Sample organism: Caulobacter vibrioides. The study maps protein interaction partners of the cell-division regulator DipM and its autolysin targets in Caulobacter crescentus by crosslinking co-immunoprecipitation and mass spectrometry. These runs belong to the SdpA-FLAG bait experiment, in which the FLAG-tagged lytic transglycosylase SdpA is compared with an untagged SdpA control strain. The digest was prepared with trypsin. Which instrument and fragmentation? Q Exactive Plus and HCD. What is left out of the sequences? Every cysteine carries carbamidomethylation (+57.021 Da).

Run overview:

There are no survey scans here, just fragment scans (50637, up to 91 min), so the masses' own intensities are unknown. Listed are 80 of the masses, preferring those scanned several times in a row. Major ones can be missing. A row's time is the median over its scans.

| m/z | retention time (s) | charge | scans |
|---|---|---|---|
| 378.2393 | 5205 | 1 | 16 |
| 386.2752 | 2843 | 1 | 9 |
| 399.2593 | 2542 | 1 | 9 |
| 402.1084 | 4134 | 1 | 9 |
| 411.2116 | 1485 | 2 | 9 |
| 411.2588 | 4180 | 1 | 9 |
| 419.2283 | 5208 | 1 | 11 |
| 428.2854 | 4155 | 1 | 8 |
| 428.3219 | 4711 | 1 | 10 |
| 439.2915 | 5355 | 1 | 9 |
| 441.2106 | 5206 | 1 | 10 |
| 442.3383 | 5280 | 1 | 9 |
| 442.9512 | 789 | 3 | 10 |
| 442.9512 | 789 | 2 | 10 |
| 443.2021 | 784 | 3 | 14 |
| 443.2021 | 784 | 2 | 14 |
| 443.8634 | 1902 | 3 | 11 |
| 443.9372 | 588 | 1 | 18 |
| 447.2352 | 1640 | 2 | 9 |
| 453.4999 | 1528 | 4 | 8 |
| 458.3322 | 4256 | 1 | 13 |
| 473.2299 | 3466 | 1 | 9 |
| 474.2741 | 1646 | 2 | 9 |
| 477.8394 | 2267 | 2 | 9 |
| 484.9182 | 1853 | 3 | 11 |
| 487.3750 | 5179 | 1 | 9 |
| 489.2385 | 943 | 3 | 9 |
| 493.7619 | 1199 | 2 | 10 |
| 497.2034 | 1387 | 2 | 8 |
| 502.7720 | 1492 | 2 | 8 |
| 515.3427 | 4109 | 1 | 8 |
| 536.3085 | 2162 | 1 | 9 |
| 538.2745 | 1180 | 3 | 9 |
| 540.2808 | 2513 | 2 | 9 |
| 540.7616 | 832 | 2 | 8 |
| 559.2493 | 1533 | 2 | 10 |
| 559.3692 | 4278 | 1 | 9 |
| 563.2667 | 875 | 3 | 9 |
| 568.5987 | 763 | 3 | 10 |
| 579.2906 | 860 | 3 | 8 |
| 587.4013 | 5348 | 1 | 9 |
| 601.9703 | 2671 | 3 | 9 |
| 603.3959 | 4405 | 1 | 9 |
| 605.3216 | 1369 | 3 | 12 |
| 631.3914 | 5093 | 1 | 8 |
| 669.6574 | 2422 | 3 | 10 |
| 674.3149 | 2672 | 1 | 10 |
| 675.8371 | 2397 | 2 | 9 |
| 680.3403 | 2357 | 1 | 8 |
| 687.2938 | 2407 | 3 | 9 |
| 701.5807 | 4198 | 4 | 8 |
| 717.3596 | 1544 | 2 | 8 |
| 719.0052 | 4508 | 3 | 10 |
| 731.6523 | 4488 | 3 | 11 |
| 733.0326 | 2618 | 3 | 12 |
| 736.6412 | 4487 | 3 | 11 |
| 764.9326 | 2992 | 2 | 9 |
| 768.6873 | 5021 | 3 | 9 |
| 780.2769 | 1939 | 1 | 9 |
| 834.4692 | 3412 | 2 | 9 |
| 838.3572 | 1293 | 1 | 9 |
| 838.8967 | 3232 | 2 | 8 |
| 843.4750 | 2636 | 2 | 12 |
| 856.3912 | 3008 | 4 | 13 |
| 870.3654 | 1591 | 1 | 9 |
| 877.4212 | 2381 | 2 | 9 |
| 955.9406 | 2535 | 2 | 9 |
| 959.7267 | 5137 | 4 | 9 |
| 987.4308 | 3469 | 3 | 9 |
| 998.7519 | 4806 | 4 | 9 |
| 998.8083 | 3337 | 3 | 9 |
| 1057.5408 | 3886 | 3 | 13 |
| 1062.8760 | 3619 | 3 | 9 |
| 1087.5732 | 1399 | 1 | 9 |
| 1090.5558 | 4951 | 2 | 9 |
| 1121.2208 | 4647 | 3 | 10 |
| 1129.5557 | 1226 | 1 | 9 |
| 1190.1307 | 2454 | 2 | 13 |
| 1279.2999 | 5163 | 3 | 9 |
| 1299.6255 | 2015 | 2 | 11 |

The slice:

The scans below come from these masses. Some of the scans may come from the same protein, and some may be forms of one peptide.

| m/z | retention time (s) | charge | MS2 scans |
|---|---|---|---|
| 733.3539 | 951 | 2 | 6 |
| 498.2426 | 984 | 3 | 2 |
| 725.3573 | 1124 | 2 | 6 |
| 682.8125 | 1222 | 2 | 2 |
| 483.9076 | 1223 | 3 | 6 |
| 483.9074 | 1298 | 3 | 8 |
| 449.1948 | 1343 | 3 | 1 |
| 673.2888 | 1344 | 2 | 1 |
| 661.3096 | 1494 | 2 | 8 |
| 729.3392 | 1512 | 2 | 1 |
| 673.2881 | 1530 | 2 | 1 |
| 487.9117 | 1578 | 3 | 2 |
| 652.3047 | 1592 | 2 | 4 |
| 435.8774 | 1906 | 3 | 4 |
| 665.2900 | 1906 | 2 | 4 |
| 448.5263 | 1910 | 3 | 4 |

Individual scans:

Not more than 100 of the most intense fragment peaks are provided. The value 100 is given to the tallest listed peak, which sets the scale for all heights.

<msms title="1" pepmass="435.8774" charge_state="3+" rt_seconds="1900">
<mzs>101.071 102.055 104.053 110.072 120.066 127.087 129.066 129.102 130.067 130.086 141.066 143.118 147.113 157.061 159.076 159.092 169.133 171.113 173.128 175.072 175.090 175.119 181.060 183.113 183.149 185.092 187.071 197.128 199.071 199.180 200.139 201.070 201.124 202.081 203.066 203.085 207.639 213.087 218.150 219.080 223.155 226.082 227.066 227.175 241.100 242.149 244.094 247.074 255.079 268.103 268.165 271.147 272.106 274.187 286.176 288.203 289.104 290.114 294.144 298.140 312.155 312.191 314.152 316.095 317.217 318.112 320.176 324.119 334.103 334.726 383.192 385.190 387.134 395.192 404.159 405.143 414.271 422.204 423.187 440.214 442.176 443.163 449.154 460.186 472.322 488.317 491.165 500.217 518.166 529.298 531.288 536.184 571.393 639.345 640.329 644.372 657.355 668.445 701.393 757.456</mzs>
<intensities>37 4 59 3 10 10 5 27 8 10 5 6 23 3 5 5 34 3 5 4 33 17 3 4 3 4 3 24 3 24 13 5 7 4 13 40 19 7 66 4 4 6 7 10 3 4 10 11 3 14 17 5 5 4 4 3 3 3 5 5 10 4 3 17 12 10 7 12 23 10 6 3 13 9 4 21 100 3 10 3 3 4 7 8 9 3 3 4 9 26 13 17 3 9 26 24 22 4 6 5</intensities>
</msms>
Top hit: MAMDSLQDPVAK - 99%
Source protein: Soluble lytic murein transglycosylase SdpA (sdpA, A0A0H3C7P1)
What each peak is: 147.113 is y1, 218.150 is y2, 317.217 is y3, 414.271 is y4, 207.639 is y4^2+, 529.298 is y5, 657.355 is y6, 203.085 is b2, 449.154 is b4, 536.184 is b5, 129.102 is y1-H2O, 130.086 is y1-NH3, 200.139 is y2-H2O, 201.124 is y2-NH3, 639.345 is y6-H2O, 640.329 is y6-NH3, 320.176 is y6-H2O^2+, 175.090 is a2, 143.118 is VA-CO internal, 169.133 is PV-CO internal, 171.113 is VA internal, 175.072 is DS-CO internal, 185.092 is DP-CO internal, 197.128 is PV internal, 203.066 is DS internal, 213.087 is DP internal, 219.080 is MD-CO internal, 242.149 is LQ internal, 244.094 is QD internal, 247.074 is MD internal, 268.165 is PVA internal, 312.155 is DPV internal, 318.112 is AMD internal, 383.192 is DPVA internal, 405.143 is AMDS internal, 440.214 is QDPV internal, 101.071 is immonium Q, 104.053 is immonium M

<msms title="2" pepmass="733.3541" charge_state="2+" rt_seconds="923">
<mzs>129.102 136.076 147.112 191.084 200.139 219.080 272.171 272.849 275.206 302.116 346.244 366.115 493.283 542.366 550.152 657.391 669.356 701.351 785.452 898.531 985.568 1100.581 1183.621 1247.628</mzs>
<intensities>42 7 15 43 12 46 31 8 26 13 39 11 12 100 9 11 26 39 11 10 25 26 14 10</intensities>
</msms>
Top hit: M(ox)AM(ox)DSLQDPVAKK - 99%
Source protein: Soluble lytic murein transglycosylase SdpA (sdpA, A0A0H3C7P1)
What each peak is: 147.112 is y1, 275.206 is y2, 346.244 is y3, 542.366 is y5, 657.391 is y6, 785.452 is y7, 898.531 is y8, 985.568 is y9, 493.283 is y9^2+, 1100.581 is y10, 1247.628 is y11, 219.080 is b2, 366.115 is b3, 129.102 is y1-H2O, 1183.621 is y11-CH4SO, 302.116 is b3-CH4SO, 191.084 is a2, 701.351 is precursor-CH4SO^2+, 200.139 is AK internal

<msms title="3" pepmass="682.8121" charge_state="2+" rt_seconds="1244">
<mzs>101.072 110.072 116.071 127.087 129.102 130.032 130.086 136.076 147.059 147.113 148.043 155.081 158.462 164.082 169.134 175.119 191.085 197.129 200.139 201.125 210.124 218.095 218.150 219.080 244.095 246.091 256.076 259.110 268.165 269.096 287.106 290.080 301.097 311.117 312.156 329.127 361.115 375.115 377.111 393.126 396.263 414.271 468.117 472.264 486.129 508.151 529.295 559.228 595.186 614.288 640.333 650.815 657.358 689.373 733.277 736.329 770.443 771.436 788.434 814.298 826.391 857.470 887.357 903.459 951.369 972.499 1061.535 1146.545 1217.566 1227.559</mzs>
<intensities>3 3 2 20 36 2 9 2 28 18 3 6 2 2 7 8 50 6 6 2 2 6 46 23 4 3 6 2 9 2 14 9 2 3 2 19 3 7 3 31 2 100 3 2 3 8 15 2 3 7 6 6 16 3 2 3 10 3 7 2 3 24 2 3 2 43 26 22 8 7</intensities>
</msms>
Relative to scan 1, this peptide measures about 59.00 Da heavier. Recurring here: that scan's y1, y2, y4, y5 and y6. Shifted by that mass: scan 1's b4 to 508.151, b5 to 595.186.
Top hit: (carb)-MAM(ox)DSLQDPVAK - 85%
Source protein: Soluble lytic murein transglycosylase SdpA (sdpA, A0A0H3C7P1)
What each peak is: 147.113 is y1, 218.150 is y2, 414.271 is y4, 529.295 is y5, 657.358 is y6, 770.443 is y7, 857.470 is y8, 972.499 is y9, 246.091 is b2, 393.126 is b3, 508.151 is b4, 595.186 is b5, 951.369 is b8, 129.102 is y1-H2O, 130.086 is y1-NH3, 200.139 is y2-H2O, 201.125 is y2-NH3, 396.263 is y4-H2O, 640.333 is y6-NH3, 329.127 is b3-CH4SO, 375.115 is b3-H2O, 887.357 is b8-CH4SO, 147.059 is a1, 218.095 is a2, 650.815 is precursor-CH4SO^2+, 169.134 is PV-CO internal, 191.085 is AM(ox)-CO internal, 197.129 is PV internal, 219.080 is AM(ox) internal, 244.095 is QD internal, 268.165 is PVA internal, 312.156 is DPV internal, 101.072 is immonium Q

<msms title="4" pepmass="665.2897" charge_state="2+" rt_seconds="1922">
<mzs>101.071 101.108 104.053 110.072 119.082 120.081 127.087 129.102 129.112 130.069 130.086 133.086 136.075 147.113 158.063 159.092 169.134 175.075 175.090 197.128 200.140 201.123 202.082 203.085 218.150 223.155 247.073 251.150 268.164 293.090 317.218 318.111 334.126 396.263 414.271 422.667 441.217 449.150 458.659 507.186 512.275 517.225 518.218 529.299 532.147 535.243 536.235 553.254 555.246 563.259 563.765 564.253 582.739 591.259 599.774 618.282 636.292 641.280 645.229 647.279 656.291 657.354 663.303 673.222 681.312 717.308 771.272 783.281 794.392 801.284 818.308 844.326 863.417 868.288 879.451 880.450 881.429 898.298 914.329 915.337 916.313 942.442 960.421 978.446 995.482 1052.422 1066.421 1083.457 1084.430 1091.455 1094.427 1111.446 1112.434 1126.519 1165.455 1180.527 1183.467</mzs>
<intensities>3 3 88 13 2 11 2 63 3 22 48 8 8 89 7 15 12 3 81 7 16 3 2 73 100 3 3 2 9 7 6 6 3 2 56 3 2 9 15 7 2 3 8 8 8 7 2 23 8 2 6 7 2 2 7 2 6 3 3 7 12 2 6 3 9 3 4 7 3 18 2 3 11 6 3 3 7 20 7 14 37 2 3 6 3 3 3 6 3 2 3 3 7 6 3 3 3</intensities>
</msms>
Top hit: no reliable match

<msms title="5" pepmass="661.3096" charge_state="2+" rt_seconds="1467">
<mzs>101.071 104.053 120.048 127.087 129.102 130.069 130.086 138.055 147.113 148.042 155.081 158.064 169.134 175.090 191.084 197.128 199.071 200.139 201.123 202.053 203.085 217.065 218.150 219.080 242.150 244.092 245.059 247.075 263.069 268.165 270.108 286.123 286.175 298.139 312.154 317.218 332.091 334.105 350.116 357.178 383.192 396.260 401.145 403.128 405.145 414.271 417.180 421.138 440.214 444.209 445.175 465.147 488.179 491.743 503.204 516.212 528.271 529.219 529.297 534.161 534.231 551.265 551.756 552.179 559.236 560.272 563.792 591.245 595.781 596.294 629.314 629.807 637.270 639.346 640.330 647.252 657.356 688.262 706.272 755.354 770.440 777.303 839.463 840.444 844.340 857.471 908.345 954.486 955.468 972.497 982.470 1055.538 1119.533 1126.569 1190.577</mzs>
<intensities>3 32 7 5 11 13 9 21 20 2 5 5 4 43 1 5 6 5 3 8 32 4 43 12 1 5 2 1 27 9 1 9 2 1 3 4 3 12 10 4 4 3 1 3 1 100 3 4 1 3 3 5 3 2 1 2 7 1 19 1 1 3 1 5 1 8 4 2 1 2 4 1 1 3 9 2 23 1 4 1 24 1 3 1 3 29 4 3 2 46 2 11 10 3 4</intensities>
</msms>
Compared with scan 1, the neutral mass is about 15.99 Da heavier. The peaks in common include scan 1's b2, y1, y2, y3, y4, y5 and y6. Shifted by that mass: scan 1's b4 to 465.147, b5 to 552.179.
Top hit: MAM(ox)DSLQDPVAK - 99%
Source protein: Soluble lytic murein transglycosylase SdpA (sdpA, A0A0H3C7P1)
What each peak is: 147.113 is y1, 218.150 is y2, 317.218 is y3, 414.271 is y4, 529.297 is y5, 657.356 is y6, 770.440 is y7, 857.471 is y8, 972.497 is y9, 1119.533 is y10, 560.272 is y10^2+, 1190.577 is y11, 203.085 is b2, 350.116 is b3, 465.147 is b4, 552.179 is b5, 908.345 is b8, 129.102 is y1-H2O, 130.086 is y1-NH3, 200.139 is y2-H2O, 201.123 is y2-NH3, 396.260 is y4-H2O, 639.346 is y6-H2O, 640.330 is y6-NH3, 839.463 is y8-H2O, 840.444 is y8-NH3, 954.486 is y9-H2O, 955.468 is y9-NH3, 1055.538 is y10-CH4SO, 528.271 is y10-CH4SO^2+, 551.265 is y10-H2O^2+, 551.756 is y10-NH3^2+, 1126.569 is y11-CH4SO, 286.123 is b3-CH4SO, 488.179 is b5-CH4SO, 647.252 is b6-H2O, 175.090 is a2, 629.314 is precursor-CH4SO^2+, 169.134 is PV-CO internal, 191.084 is AM(ox)-CO internal, 197.128 is PV internal, 219.080 is AM(ox) internal, 242.150 is LQ internal, 244.092 is QD internal, 263.069 is M(ox)D internal, 268.165 is PVA internal, 312.154 is DPV internal, 334.105 is AM(ox)D internal, 357.178 is LQD internal, 383.192 is DPVA internal, 421.138 is AM(ox)DS internal, 440.214 is QDPV internal, 444.209 is DSLQ internal, 101.071 is immonium Q, 104.053 is immonium M

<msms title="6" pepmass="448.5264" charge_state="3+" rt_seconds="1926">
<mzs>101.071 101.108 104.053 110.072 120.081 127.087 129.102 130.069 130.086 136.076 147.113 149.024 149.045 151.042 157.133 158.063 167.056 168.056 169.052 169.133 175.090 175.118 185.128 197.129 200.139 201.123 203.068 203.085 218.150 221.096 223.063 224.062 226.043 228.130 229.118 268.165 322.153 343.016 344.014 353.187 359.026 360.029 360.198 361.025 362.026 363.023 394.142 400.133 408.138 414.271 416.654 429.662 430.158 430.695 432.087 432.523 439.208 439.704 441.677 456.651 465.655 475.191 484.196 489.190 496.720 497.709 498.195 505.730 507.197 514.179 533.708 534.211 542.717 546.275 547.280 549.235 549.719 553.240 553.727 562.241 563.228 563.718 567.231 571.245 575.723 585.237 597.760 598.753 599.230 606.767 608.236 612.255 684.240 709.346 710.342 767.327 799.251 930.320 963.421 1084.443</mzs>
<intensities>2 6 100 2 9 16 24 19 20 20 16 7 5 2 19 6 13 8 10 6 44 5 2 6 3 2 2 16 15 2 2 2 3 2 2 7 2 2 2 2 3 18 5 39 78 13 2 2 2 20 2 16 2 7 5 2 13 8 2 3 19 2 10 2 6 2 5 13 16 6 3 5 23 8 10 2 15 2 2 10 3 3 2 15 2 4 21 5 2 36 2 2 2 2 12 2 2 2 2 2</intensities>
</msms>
Against scan 1, this peptide measures about 37.95 Da heavier. Shared peaks include that scan's b2, y1, y2 and y4.
Top hit: MAMDSLQDPVAK + a calcium ion in place of two protons (+37.947 Da) (site open) - 90%
Source protein: Soluble lytic murein transglycosylase SdpA (sdpA, A0A0H3C7P1)
What each peak is: 147.113 is y1, 218.150 is y2, 414.271 is y4, 505.730 is y9^2+, 571.245 is y10^2+, 606.767 is y11^2+, 203.085 is b2, 129.102 is y1-H2O, 130.086 is y1-NH3, 200.139 is y2-H2O, 201.123 is y2-NH3, 496.720 is y9-H2O^2+, 562.241 is y10-H2O^2+, 597.760 is y11-H2O^2+, 175.090 is a2, 268.165 is PVA internal, 101.071 is immonium Q, 101.108 is immonium K, 104.053 is immonium M

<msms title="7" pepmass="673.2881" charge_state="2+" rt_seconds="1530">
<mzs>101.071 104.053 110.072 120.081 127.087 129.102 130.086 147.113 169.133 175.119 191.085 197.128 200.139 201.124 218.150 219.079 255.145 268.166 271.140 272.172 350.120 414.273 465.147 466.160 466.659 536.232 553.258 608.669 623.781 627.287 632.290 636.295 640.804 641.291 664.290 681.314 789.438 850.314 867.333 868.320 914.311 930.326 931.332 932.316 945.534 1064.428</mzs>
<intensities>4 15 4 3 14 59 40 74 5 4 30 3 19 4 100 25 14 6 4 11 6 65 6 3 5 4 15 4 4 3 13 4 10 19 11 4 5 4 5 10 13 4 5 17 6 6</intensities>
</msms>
Against scan 5, the neutral mass is about 23.96 Da heavier. The peaks in common include scan 5's b3, b4, y1, y2 and y4. Shifted by that mass: that scan's b8 to 932.316, y5 to 553.258, y6 to 681.314.
Top hit: M(ox)AMDSLQDPVAK with an aluminium ion in place of three protons (+23.958 Da) (unlocalised) - 90%
Source protein: Soluble lytic murein transglycosylase SdpA (sdpA, A0A0H3C7P1)
What each peak is: 147.113 is y1, 218.150 is y2, 414.273 is y4, 553.258 is y5, 681.314 is y6, 219.079 is b2, 350.120 is b3, 465.147 is b4, 932.316 is b8, 129.102 is y1-H2O, 130.086 is y1-NH3, 200.139 is y2-H2O, 201.124 is y2-NH3, 536.232 is y5-NH3, 1064.428 is b10-CH4SO, 191.085 is a2, 641.291 is precursor-CH4SO^2+, 664.290 is precursor-H2O^2+, 169.133 is PV-CO internal, 197.128 is PV internal, 268.166 is PVA internal, 101.071 is immonium Q, 104.053 is immonium M

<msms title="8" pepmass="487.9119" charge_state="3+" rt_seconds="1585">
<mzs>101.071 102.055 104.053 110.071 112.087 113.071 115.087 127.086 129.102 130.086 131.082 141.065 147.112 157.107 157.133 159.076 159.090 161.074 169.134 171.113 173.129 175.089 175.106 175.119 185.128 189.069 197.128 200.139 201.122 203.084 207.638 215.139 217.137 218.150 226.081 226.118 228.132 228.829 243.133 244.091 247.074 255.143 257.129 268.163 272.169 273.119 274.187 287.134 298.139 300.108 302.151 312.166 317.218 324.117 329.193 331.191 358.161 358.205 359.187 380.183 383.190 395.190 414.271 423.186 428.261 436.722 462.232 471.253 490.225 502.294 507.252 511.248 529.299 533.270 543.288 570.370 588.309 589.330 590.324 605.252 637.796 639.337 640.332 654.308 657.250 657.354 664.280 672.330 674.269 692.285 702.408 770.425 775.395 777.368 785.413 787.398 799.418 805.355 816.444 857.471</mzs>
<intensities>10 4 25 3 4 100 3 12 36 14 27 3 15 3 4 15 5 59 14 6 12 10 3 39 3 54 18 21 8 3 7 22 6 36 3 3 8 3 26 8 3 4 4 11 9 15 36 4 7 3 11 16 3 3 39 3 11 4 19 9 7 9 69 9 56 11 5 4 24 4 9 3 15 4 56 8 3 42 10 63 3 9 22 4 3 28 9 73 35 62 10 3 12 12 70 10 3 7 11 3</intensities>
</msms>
Compared with scan 1, the neutral mass is about 156.10 Da heavier. The peaks in common include that scan's y1, y2, y3, y4, y4^2+, y5 and y6. Moved by the same mass: that scan's b2 to 359.187 (b3 here), b4 to 605.252 (b5 here), b5 to 692.285 (b6 here).
Top hit: RMAMDSLQDPVAK - 99%
Source protein: Soluble lytic murein transglycosylase SdpA (sdpA, A0A0H3C7P1)
What each peak is: 147.112 is y1, 218.150 is y2, 317.218 is y3, 414.271 is y4, 207.638 is y4^2+, 529.299 is y5, 657.354 is y6, 857.471 is y8, 359.187 is b3, 490.225 is b4, 605.252 is b5, 692.285 is b6, 129.102 is y1-H2O, 130.086 is y1-NH3, 200.139 is y2-H2O, 201.122 is y2-NH3, 639.337 is y6-H2O, 640.332 is y6-NH3, 674.269 is b6-H2O, 331.191 is a3, 462.232 is a4, 268.163 is PVA internal, 383.190 is DPVA internal, 101.071 is immonium Q, 104.053 is immonium M, 112.087 is immonium R-NH3

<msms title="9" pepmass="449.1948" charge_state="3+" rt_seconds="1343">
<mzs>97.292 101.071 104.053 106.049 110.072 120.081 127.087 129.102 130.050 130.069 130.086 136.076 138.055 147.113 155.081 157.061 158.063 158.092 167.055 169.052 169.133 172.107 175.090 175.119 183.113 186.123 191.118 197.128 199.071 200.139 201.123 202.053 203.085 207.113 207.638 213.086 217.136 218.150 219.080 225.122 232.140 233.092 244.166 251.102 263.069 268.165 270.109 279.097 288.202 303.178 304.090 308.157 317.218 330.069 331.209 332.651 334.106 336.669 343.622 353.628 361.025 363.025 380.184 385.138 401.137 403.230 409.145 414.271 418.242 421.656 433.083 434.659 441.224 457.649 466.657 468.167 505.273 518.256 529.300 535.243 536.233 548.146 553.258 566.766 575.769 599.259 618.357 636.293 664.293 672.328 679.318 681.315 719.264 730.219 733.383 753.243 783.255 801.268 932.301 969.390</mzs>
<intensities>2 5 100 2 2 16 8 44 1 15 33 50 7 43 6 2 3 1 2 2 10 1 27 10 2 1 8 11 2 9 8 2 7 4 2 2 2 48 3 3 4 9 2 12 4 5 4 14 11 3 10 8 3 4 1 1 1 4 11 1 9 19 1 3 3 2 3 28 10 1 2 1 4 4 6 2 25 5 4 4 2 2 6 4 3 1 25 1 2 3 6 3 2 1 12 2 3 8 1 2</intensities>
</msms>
The same neutral mass as scan 7, at another charge, but 3 min earlier. A modification may sit on another residue here, which would move the fragments between the two sites. Recurring here: that scan's b8, y1, y2, y4, y5 and y6.
Top hit: MAM(ox)DSLQDPVAK, carrying an aluminium ion in place of three protons (+23.958 Da) at an undetermined site - 60%; or M(ox)AMDSLQDPVAK, carrying an aluminium ion in place of three protons (+23.958 Da) at an undetermined site - 30%
These differ only in where the modification sits.
Source protein: Soluble lytic murein transglycosylase SdpA (sdpA, A0A0H3C7P1)
What each peak is (best match): 147.113 is y1, 218.150 is y2, 317.218 is y3, 414.271 is y4, 207.638 is y4^2+, 553.258 is y5, 681.315 is y6, 203.085 is b2, 932.301 is b8, 129.102 is y1-H2O, 130.086 is y1-NH3, 200.139 is y2-H2O, 201.123 is y2-NH3, 535.243 is y5-H2O, 536.233 is y5-NH3, 664.293 is y6-NH3, 332.651 is y6-NH3^2+, 599.259 is y11-NH3^2+, 175.090 is a2, 268.165 is PVA internal, 334.106 is AM(ox)D internal, 468.167 is SLQD(al) internal, 101.071 is immonium Q, 104.053 is immonium M

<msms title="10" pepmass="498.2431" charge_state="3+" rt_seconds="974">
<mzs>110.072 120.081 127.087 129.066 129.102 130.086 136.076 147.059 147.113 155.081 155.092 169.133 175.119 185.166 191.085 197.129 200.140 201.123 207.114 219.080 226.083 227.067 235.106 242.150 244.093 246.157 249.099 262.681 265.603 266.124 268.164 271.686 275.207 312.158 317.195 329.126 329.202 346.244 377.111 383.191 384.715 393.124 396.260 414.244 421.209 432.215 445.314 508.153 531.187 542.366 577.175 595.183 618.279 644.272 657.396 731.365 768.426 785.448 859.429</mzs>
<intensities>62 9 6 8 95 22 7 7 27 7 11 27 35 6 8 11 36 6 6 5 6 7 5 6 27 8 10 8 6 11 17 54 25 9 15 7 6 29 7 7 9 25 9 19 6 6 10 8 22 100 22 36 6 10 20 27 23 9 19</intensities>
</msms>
Relative to scan 2, the neutral mass is about 27.01 Da heavier. Recurring here: scan 2's y1, y2, y3, y5, y6 and y7. Moved by the same mass: that scan's b3 to 393.124.
Top hit: (carb)-M(ox)AMDSLQDPVAKK - 50%; or (carb)-MAM(ox)DSLQDPVAKK - 35%
These differ only in where the modification sits.
Source protein: Soluble lytic murein transglycosylase SdpA (sdpA, A0A0H3C7P1)
What each peak is (best match): 147.113 is y1, 275.207 is y2, 346.244 is y3, 445.314 is y4, 542.366 is y5, 271.686 is y5^2+, 657.396 is y6, 329.202 is y6^2+, 785.448 is y7, 393.124 is b3, 508.153 is b4, 595.183 is b5, 129.102 is y1-H2O, 130.086 is y1-NH3, 768.426 is y7-NH3, 384.715 is y7-NH3^2+, 329.126 is b3-CH4SO, 531.187 is b5-CH4SO, 577.175 is b5-H2O, 644.272 is b6-CH4SO, 169.133 is PV-CO internal, 197.129 is PV internal, 200.140 is AK internal, 201.123 is SL internal, 242.150 is LQ internal, 244.093 is QD internal, 268.164 is PVA internal, 312.158 is DPV internal, 383.191 is DPVA internal, 396.260 is PVAK internal

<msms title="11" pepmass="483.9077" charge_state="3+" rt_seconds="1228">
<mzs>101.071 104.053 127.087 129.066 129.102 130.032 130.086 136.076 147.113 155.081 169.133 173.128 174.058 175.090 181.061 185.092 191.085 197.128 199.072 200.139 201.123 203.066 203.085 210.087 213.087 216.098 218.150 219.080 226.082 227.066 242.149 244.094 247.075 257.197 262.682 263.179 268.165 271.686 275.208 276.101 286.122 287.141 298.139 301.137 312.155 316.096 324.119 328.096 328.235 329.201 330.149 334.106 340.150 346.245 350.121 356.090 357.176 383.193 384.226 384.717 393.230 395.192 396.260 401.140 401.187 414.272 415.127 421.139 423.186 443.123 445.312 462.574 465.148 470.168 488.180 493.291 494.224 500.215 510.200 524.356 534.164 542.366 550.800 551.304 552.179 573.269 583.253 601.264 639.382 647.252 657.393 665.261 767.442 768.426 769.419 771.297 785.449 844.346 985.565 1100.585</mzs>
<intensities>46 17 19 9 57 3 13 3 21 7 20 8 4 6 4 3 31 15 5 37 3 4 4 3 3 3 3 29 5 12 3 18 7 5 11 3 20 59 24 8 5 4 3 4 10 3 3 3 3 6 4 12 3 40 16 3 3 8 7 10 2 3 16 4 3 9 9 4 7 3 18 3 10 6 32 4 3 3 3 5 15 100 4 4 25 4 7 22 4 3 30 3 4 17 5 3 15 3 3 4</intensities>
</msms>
Relative to scan 2, the neutral mass is about 15.99 Da lighter. Recurring here: scan 2's y2, y3, y5, y6, y7, y9, y9^2+ and y10. Shifted by that mass: that scan's b3 to 350.121.
Top hit: M(ox)AMDSLQDPVAKK - 90%; or MAM(ox)DSLQDPVAKK - 10%
These differ only in where the modification sits.
Source protein: Soluble lytic murein transglycosylase SdpA (sdpA, A0A0H3C7P1)
What each peak is (best match): 147.113 is y1, 275.208 is y2, 346.245 is y3, 445.312 is y4, 542.366 is y5, 271.686 is y5^2+, 657.393 is y6, 329.201 is y6^2+, 785.449 is y7, 393.230 is y7^2+, 985.565 is y9, 493.291 is y9^2+, 1100.585 is y10, 550.800 is y10^2+, 219.080 is b2, 350.121 is b3, 465.148 is b4, 552.179 is b5, 665.261 is b6, 129.102 is y1-H2O, 130.086 is y1-NH3, 257.197 is y2-H2O, 328.235 is y3-H2O, 639.382 is y6-H2O, 767.442 is y7-H2O, 768.426 is y7-NH3, 384.226 is y7-H2O^2+, 384.717 is y7-NH3^2+, 155.081 is b2-CH4SO, 286.122 is b3-CH4SO, 488.180 is b5-CH4SO, 534.164 is b5-H2O, 601.264 is b6-CH4SO, 647.252 is b6-H2O, 844.346 is b8-CH4SO, 191.085 is a2, 462.574 is precursor-CH4SO^3+, 169.133 is PV-CO internal, 173.128 is SL-CO internal, 175.090 is AM-CO internal, 185.092 is DP-CO internal, 197.128 is PV internal, 200.139 is AK internal, 201.123 is SL internal, 203.066 is DS internal, 203.085 is AM internal, 213.087 is DP internal, 216.098 is QD-CO internal, 242.149 is LQ internal, 244.094 is QD internal, 247.075 is MD internal, 268.165 is PVA internal, 312.155 is DPV internal, 316.096 is MDS-H2O internal, 334.106 is MDS internal, 357.176 is LQD internal, 383.193 is DPVA internal, 396.260 is PVAK internal, 101.071 is immonium Q, 104.053 is immonium M, 551.304 is y10^2+ iso1

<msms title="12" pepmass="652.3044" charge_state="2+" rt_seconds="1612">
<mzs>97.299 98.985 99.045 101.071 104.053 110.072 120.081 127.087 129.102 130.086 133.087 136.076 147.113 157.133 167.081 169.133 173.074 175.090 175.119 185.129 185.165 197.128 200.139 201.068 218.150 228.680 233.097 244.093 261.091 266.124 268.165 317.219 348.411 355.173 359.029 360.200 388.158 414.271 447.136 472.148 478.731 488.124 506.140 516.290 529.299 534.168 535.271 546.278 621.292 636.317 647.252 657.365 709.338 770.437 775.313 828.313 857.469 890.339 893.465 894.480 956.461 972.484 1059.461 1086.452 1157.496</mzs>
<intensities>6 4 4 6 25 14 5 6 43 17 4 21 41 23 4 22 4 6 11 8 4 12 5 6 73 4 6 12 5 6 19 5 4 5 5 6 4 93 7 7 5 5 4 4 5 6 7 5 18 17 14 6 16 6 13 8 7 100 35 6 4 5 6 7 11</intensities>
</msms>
Top hit: M(ox)AMD(-h2o)SLQDPVAK - 40%; or MAM(ox)D(-h2o)SLQDPVAK - 10%
These differ only in where the modification sits.
Source protein: Soluble lytic murein transglycosylase SdpA (sdpA, A0A0H3C7P1), if the peptide is right
What each peak is (best match): 147.113 is y1, 218.150 is y2, 317.219 is y3, 414.271 is y4, 529.299 is y5, 770.437 is y7, 857.469 is y8, 447.136 is b4, 534.168 is b5, 647.252 is b6, 775.313 is b7, 890.339 is b8, 1086.452 is b10, 1157.496 is b11, 129.102 is y1-H2O, 130.086 is y1-NH3, 200.139 is y2-H2O, 201.068 is b2-H2O, 169.133 is PV-CO internal, 197.128 is PV internal, 244.093 is QD internal, 268.165 is PVA internal, 101.071 is immonium Q, 104.053 is immonium M

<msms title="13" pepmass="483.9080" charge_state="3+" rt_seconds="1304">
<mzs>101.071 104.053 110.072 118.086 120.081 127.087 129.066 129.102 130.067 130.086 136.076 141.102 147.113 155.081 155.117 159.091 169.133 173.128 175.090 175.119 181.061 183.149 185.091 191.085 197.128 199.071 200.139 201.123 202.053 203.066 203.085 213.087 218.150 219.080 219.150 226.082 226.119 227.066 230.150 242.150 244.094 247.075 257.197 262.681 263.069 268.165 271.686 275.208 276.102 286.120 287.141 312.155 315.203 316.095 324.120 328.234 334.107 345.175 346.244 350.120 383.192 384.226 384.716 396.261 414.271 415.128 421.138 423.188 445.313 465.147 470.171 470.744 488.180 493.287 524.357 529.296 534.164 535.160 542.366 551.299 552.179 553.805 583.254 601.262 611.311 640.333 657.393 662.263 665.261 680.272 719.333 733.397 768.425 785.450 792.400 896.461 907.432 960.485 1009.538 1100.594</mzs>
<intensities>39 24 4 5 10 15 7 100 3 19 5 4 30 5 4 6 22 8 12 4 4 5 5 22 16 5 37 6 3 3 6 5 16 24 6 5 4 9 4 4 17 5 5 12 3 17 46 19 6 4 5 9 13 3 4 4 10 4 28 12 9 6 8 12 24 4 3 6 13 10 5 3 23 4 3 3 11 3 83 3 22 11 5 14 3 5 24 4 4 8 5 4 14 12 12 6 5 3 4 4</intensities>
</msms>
Same precursor as scan 11. Recurring here: that scan's y3, y4, y5, y5^2+, y6, y7, y9^2+ and y10.
Top hit: M(ox)AMDSLQDPVAKK - 90%; or MAM(ox)DSLQDPVAKK - 5%
These differ only in where the modification sits.
Source protein: Soluble lytic murein transglycosylase SdpA (sdpA, A0A0H3C7P1)
What each peak is (best match): 147.113 is y1, 275.208 is y2, 346.244 is y3, 445.313 is y4, 542.366 is y5, 271.686 is y5^2+, 657.393 is y6, 785.450 is y7, 493.287 is y9^2+, 1100.594 is y10, 219.080 is b2, 350.120 is b3, 465.147 is b4, 552.179 is b5, 665.261 is b6, 129.102 is y1-H2O, 130.086 is y1-NH3, 257.197 is y2-H2O, 328.234 is y3-H2O, 768.425 is y7-NH3, 384.226 is y7-H2O^2+, 384.716 is y7-NH3^2+, 155.081 is b2-CH4SO, 286.120 is b3-CH4SO, 488.180 is b5-CH4SO, 534.164 is b5-H2O, 601.262 is b6-CH4SO, 191.085 is a2, 268.165 is PVA internal, 312.155 is DPV internal, 316.095 is MDS-H2O internal, 334.107 is MDS internal, 383.192 is DPVA internal, 396.261 is PVAK internal, 101.071 is immonium Q, 104.053 is immonium M

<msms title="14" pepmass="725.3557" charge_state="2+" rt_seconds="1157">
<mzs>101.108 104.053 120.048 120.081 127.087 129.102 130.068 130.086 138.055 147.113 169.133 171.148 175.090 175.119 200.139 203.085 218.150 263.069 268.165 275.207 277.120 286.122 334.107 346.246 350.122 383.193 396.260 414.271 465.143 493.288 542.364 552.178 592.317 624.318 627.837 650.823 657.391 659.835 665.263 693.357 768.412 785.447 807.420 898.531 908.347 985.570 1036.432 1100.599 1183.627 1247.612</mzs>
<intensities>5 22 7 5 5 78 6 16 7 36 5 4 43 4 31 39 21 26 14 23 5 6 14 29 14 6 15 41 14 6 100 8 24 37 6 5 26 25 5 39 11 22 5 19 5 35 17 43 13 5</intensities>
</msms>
Same neutral mass as scan 11, in a different charge state. A modification may sit on another residue here, which would move the fragments between the two sites. Recurring here: scan 11's y2, y3, y5, y6, y7, y9, y9^2+ and y10.
Top hit: MAM(ox)DSLQDPVAKK - 99%
Source protein: Soluble lytic murein transglycosylase SdpA (sdpA, A0A0H3C7P1)
What each peak is: 147.113 is y1, 275.207 is y2, 346.246 is y3, 542.364 is y5, 657.391 is y6, 785.447 is y7, 898.531 is y8, 985.570 is y9, 493.288 is y9^2+, 1100.599 is y10, 624.318 is y11^2+, 659.835 is y12^2+, 203.085 is b2, 350.122 is b3, 465.143 is b4, 552.178 is b5, 665.263 is b6, 908.347 is b8, 129.102 is y1-H2O, 130.086 is y1-NH3, 1183.627 is y11-CH4SO, 592.317 is y11-CH4SO^2+, 627.837 is y12-CH4SO^2+, 286.122 is b3-CH4SO, 175.090 is a2, 693.357 is precursor-CH4SO^2+, 200.139 is AK internal, 263.069 is M(ox)D internal, 268.165 is PVA internal, 334.107 is AM(ox)D internal, 383.193 is DPVA internal, 396.260 is PVAK internal, 101.108 is immonium K, 104.053 is immonium M

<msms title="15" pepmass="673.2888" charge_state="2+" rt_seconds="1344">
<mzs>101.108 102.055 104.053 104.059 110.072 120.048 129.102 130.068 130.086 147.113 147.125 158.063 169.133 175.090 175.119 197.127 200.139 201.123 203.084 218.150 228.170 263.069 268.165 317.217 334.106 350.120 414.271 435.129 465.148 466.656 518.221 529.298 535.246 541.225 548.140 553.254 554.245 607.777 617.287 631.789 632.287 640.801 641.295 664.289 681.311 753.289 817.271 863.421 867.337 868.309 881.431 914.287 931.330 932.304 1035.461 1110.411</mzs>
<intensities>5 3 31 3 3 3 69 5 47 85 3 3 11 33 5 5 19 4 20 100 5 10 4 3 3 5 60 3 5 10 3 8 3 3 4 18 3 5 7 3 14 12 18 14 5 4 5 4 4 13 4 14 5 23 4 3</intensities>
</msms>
Same precursor as scan 7, but 3 min earlier. A modification may sit on another residue here, which would move the fragments between the two sites. Shared peaks include that scan's b3, b4, b8, y1, y2, y4, y5 and y6.
Top hit: MAM(ox)DSLQDPVAK with an aluminium ion in place of three protons (+23.958 Da); the site is not settled - 90%
Source protein: Soluble lytic murein transglycosylase SdpA (sdpA, A0A0H3C7P1)
What each peak is: 147.113 is y1, 218.150 is y2, 317.217 is y3, 414.271 is y4, 553.254 is y5, 681.311 is y6, 881.431 is y8, 203.084 is b2, 350.120 is b3, 465.148 is b4, 932.304 is b8, 129.102 is y1-H2O, 130.086 is y1-NH3, 200.139 is y2-H2O, 201.123 is y2-NH3, 535.246 is y5-H2O, 863.421 is y8-H2O, 868.309 is b8-CH4SO, 914.287 is b8-H2O, 1110.411 is b10-H2O, 175.090 is a2, 664.289 is precursor-H2O^2+, 169.133 is PV-CO internal, 197.127 is PV internal, 263.069 is M(ox)D internal, 268.165 is PVA internal, 334.106 is AM(ox)D internal, 101.108 is immonium K, 104.053 is immonium M

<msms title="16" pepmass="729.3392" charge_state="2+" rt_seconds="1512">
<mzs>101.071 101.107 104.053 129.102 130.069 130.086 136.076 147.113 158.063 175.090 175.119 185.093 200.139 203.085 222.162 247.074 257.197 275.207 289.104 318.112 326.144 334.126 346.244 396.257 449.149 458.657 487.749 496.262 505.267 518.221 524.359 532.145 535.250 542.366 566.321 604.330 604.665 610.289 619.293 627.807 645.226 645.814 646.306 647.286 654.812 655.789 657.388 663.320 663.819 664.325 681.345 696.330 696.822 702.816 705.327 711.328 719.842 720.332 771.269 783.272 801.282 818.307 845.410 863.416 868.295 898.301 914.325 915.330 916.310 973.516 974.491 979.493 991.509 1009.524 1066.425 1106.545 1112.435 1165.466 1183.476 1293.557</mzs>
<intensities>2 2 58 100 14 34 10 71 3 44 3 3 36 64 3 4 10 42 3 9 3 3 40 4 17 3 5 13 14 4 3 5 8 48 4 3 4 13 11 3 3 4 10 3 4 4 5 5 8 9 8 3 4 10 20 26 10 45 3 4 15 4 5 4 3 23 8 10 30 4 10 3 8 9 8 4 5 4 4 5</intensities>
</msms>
Compared with scan 13, this peptide measures about 7.96 Da heavier. The peaks in common include that scan's y1, y2, y3 and y5.
Top hit: MAMDSLQDPVAKK + an aluminium ion in place of three protons (+23.958 Da) (site open) - 90%
Source protein: Soluble lytic murein transglycosylase SdpA (sdpA, A0A0H3C7P1)
What each peak is: 147.113 is y1, 275.207 is y2, 346.244 is y3, 542.366 is y5, 681.345 is y6, 1009.524 is y9, 505.267 is y9^2+, 663.819 is y12^2+, 203.085 is b2, 334.126 is b3, 449.149 is b4, 916.310 is b8, 1112.435 is b10, 1183.476 is b11, 129.102 is y1-H2O, 130.086 is y1-NH3, 257.197 is y2-H2O, 664.325 is y6-NH3, 991.509 is y9-H2O, 496.262 is y9-H2O^2+, 1106.545 is y10-H2O, 619.293 is y11-H2O^2+, 654.812 is y12-H2O^2+, 898.301 is b8-H2O, 1165.466 is b11-H2O, 1293.557 is b12-H2O, 647.286 is b12-H2O^2+, 175.090 is a2, 720.332 is precursor-H2O^2+, 200.139 is AK internal, 247.074 is MD internal, 318.112 is AMD internal, 396.257 is PVAK internal, 101.071 is immonium Q, 101.107 is immonium K, 104.053 is immonium M

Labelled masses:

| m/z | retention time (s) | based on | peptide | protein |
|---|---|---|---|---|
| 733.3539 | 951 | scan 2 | M(ox)AM(ox)DSLQDPVAKK | sdpA |
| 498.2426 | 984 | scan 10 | (carb)-M(ox)AMDSLQDPVAKK (site uncertain) | sdpA |
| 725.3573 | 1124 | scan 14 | MAM(ox)DSLQDPVAKK | sdpA |
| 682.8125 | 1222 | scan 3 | (carb)-MAM(ox)DSLQDPVAK | sdpA |
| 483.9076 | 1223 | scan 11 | M(ox)AMDSLQDPVAKK (site uncertain) | sdpA |
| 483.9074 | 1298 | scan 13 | M(ox)AMDSLQDPVAKK (site uncertain) | sdpA |
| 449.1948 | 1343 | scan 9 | MAM(ox)DSLQDPVAK with an aluminium ion in place of three protons (+23.958 Da) (unlocalised) (site uncertain) | sdpA |
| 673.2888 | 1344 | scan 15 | MAM(ox)DSLQDPVAK and an aluminium ion in place of three protons (+23.958 Da), position not fixed by the fragments | sdpA |
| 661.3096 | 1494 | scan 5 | MAM(ox)DSLQDPVAK | sdpA |
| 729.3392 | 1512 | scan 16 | MAMDSLQDPVAKK and an aluminium ion in place of three protons (+23.958 Da), position not fixed by the fragments | sdpA |
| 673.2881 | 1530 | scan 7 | M(ox)AMDSLQDPVAK with an aluminium ion in place of three protons (+23.958 Da); the site is not settled | sdpA |
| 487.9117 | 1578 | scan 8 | RMAMDSLQDPVAK | sdpA |
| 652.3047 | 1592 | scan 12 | M(ox)AMD(-h2o)SLQDPVAK (only a guess) | sdpA, if the peptide is right |
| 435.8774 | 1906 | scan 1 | MAMDSLQDPVAK | sdpA |
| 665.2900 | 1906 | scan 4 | unlabelled | - |
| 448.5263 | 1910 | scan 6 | MAMDSLQDPVAK plus a calcium ion in place of two protons (+37.947 Da), site not determined | sdpA |

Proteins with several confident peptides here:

- Scans 1, 2, 3, 5, 6, 7, 8, 9, 10, 11, 13, 14, 15 and 16: 3 peptides of Soluble lytic murein transglycosylase SdpA (sdpA, A0A0H3C7P1). These scans cover residues 75-88 of its 699 residues. Scan 12 may belong here too.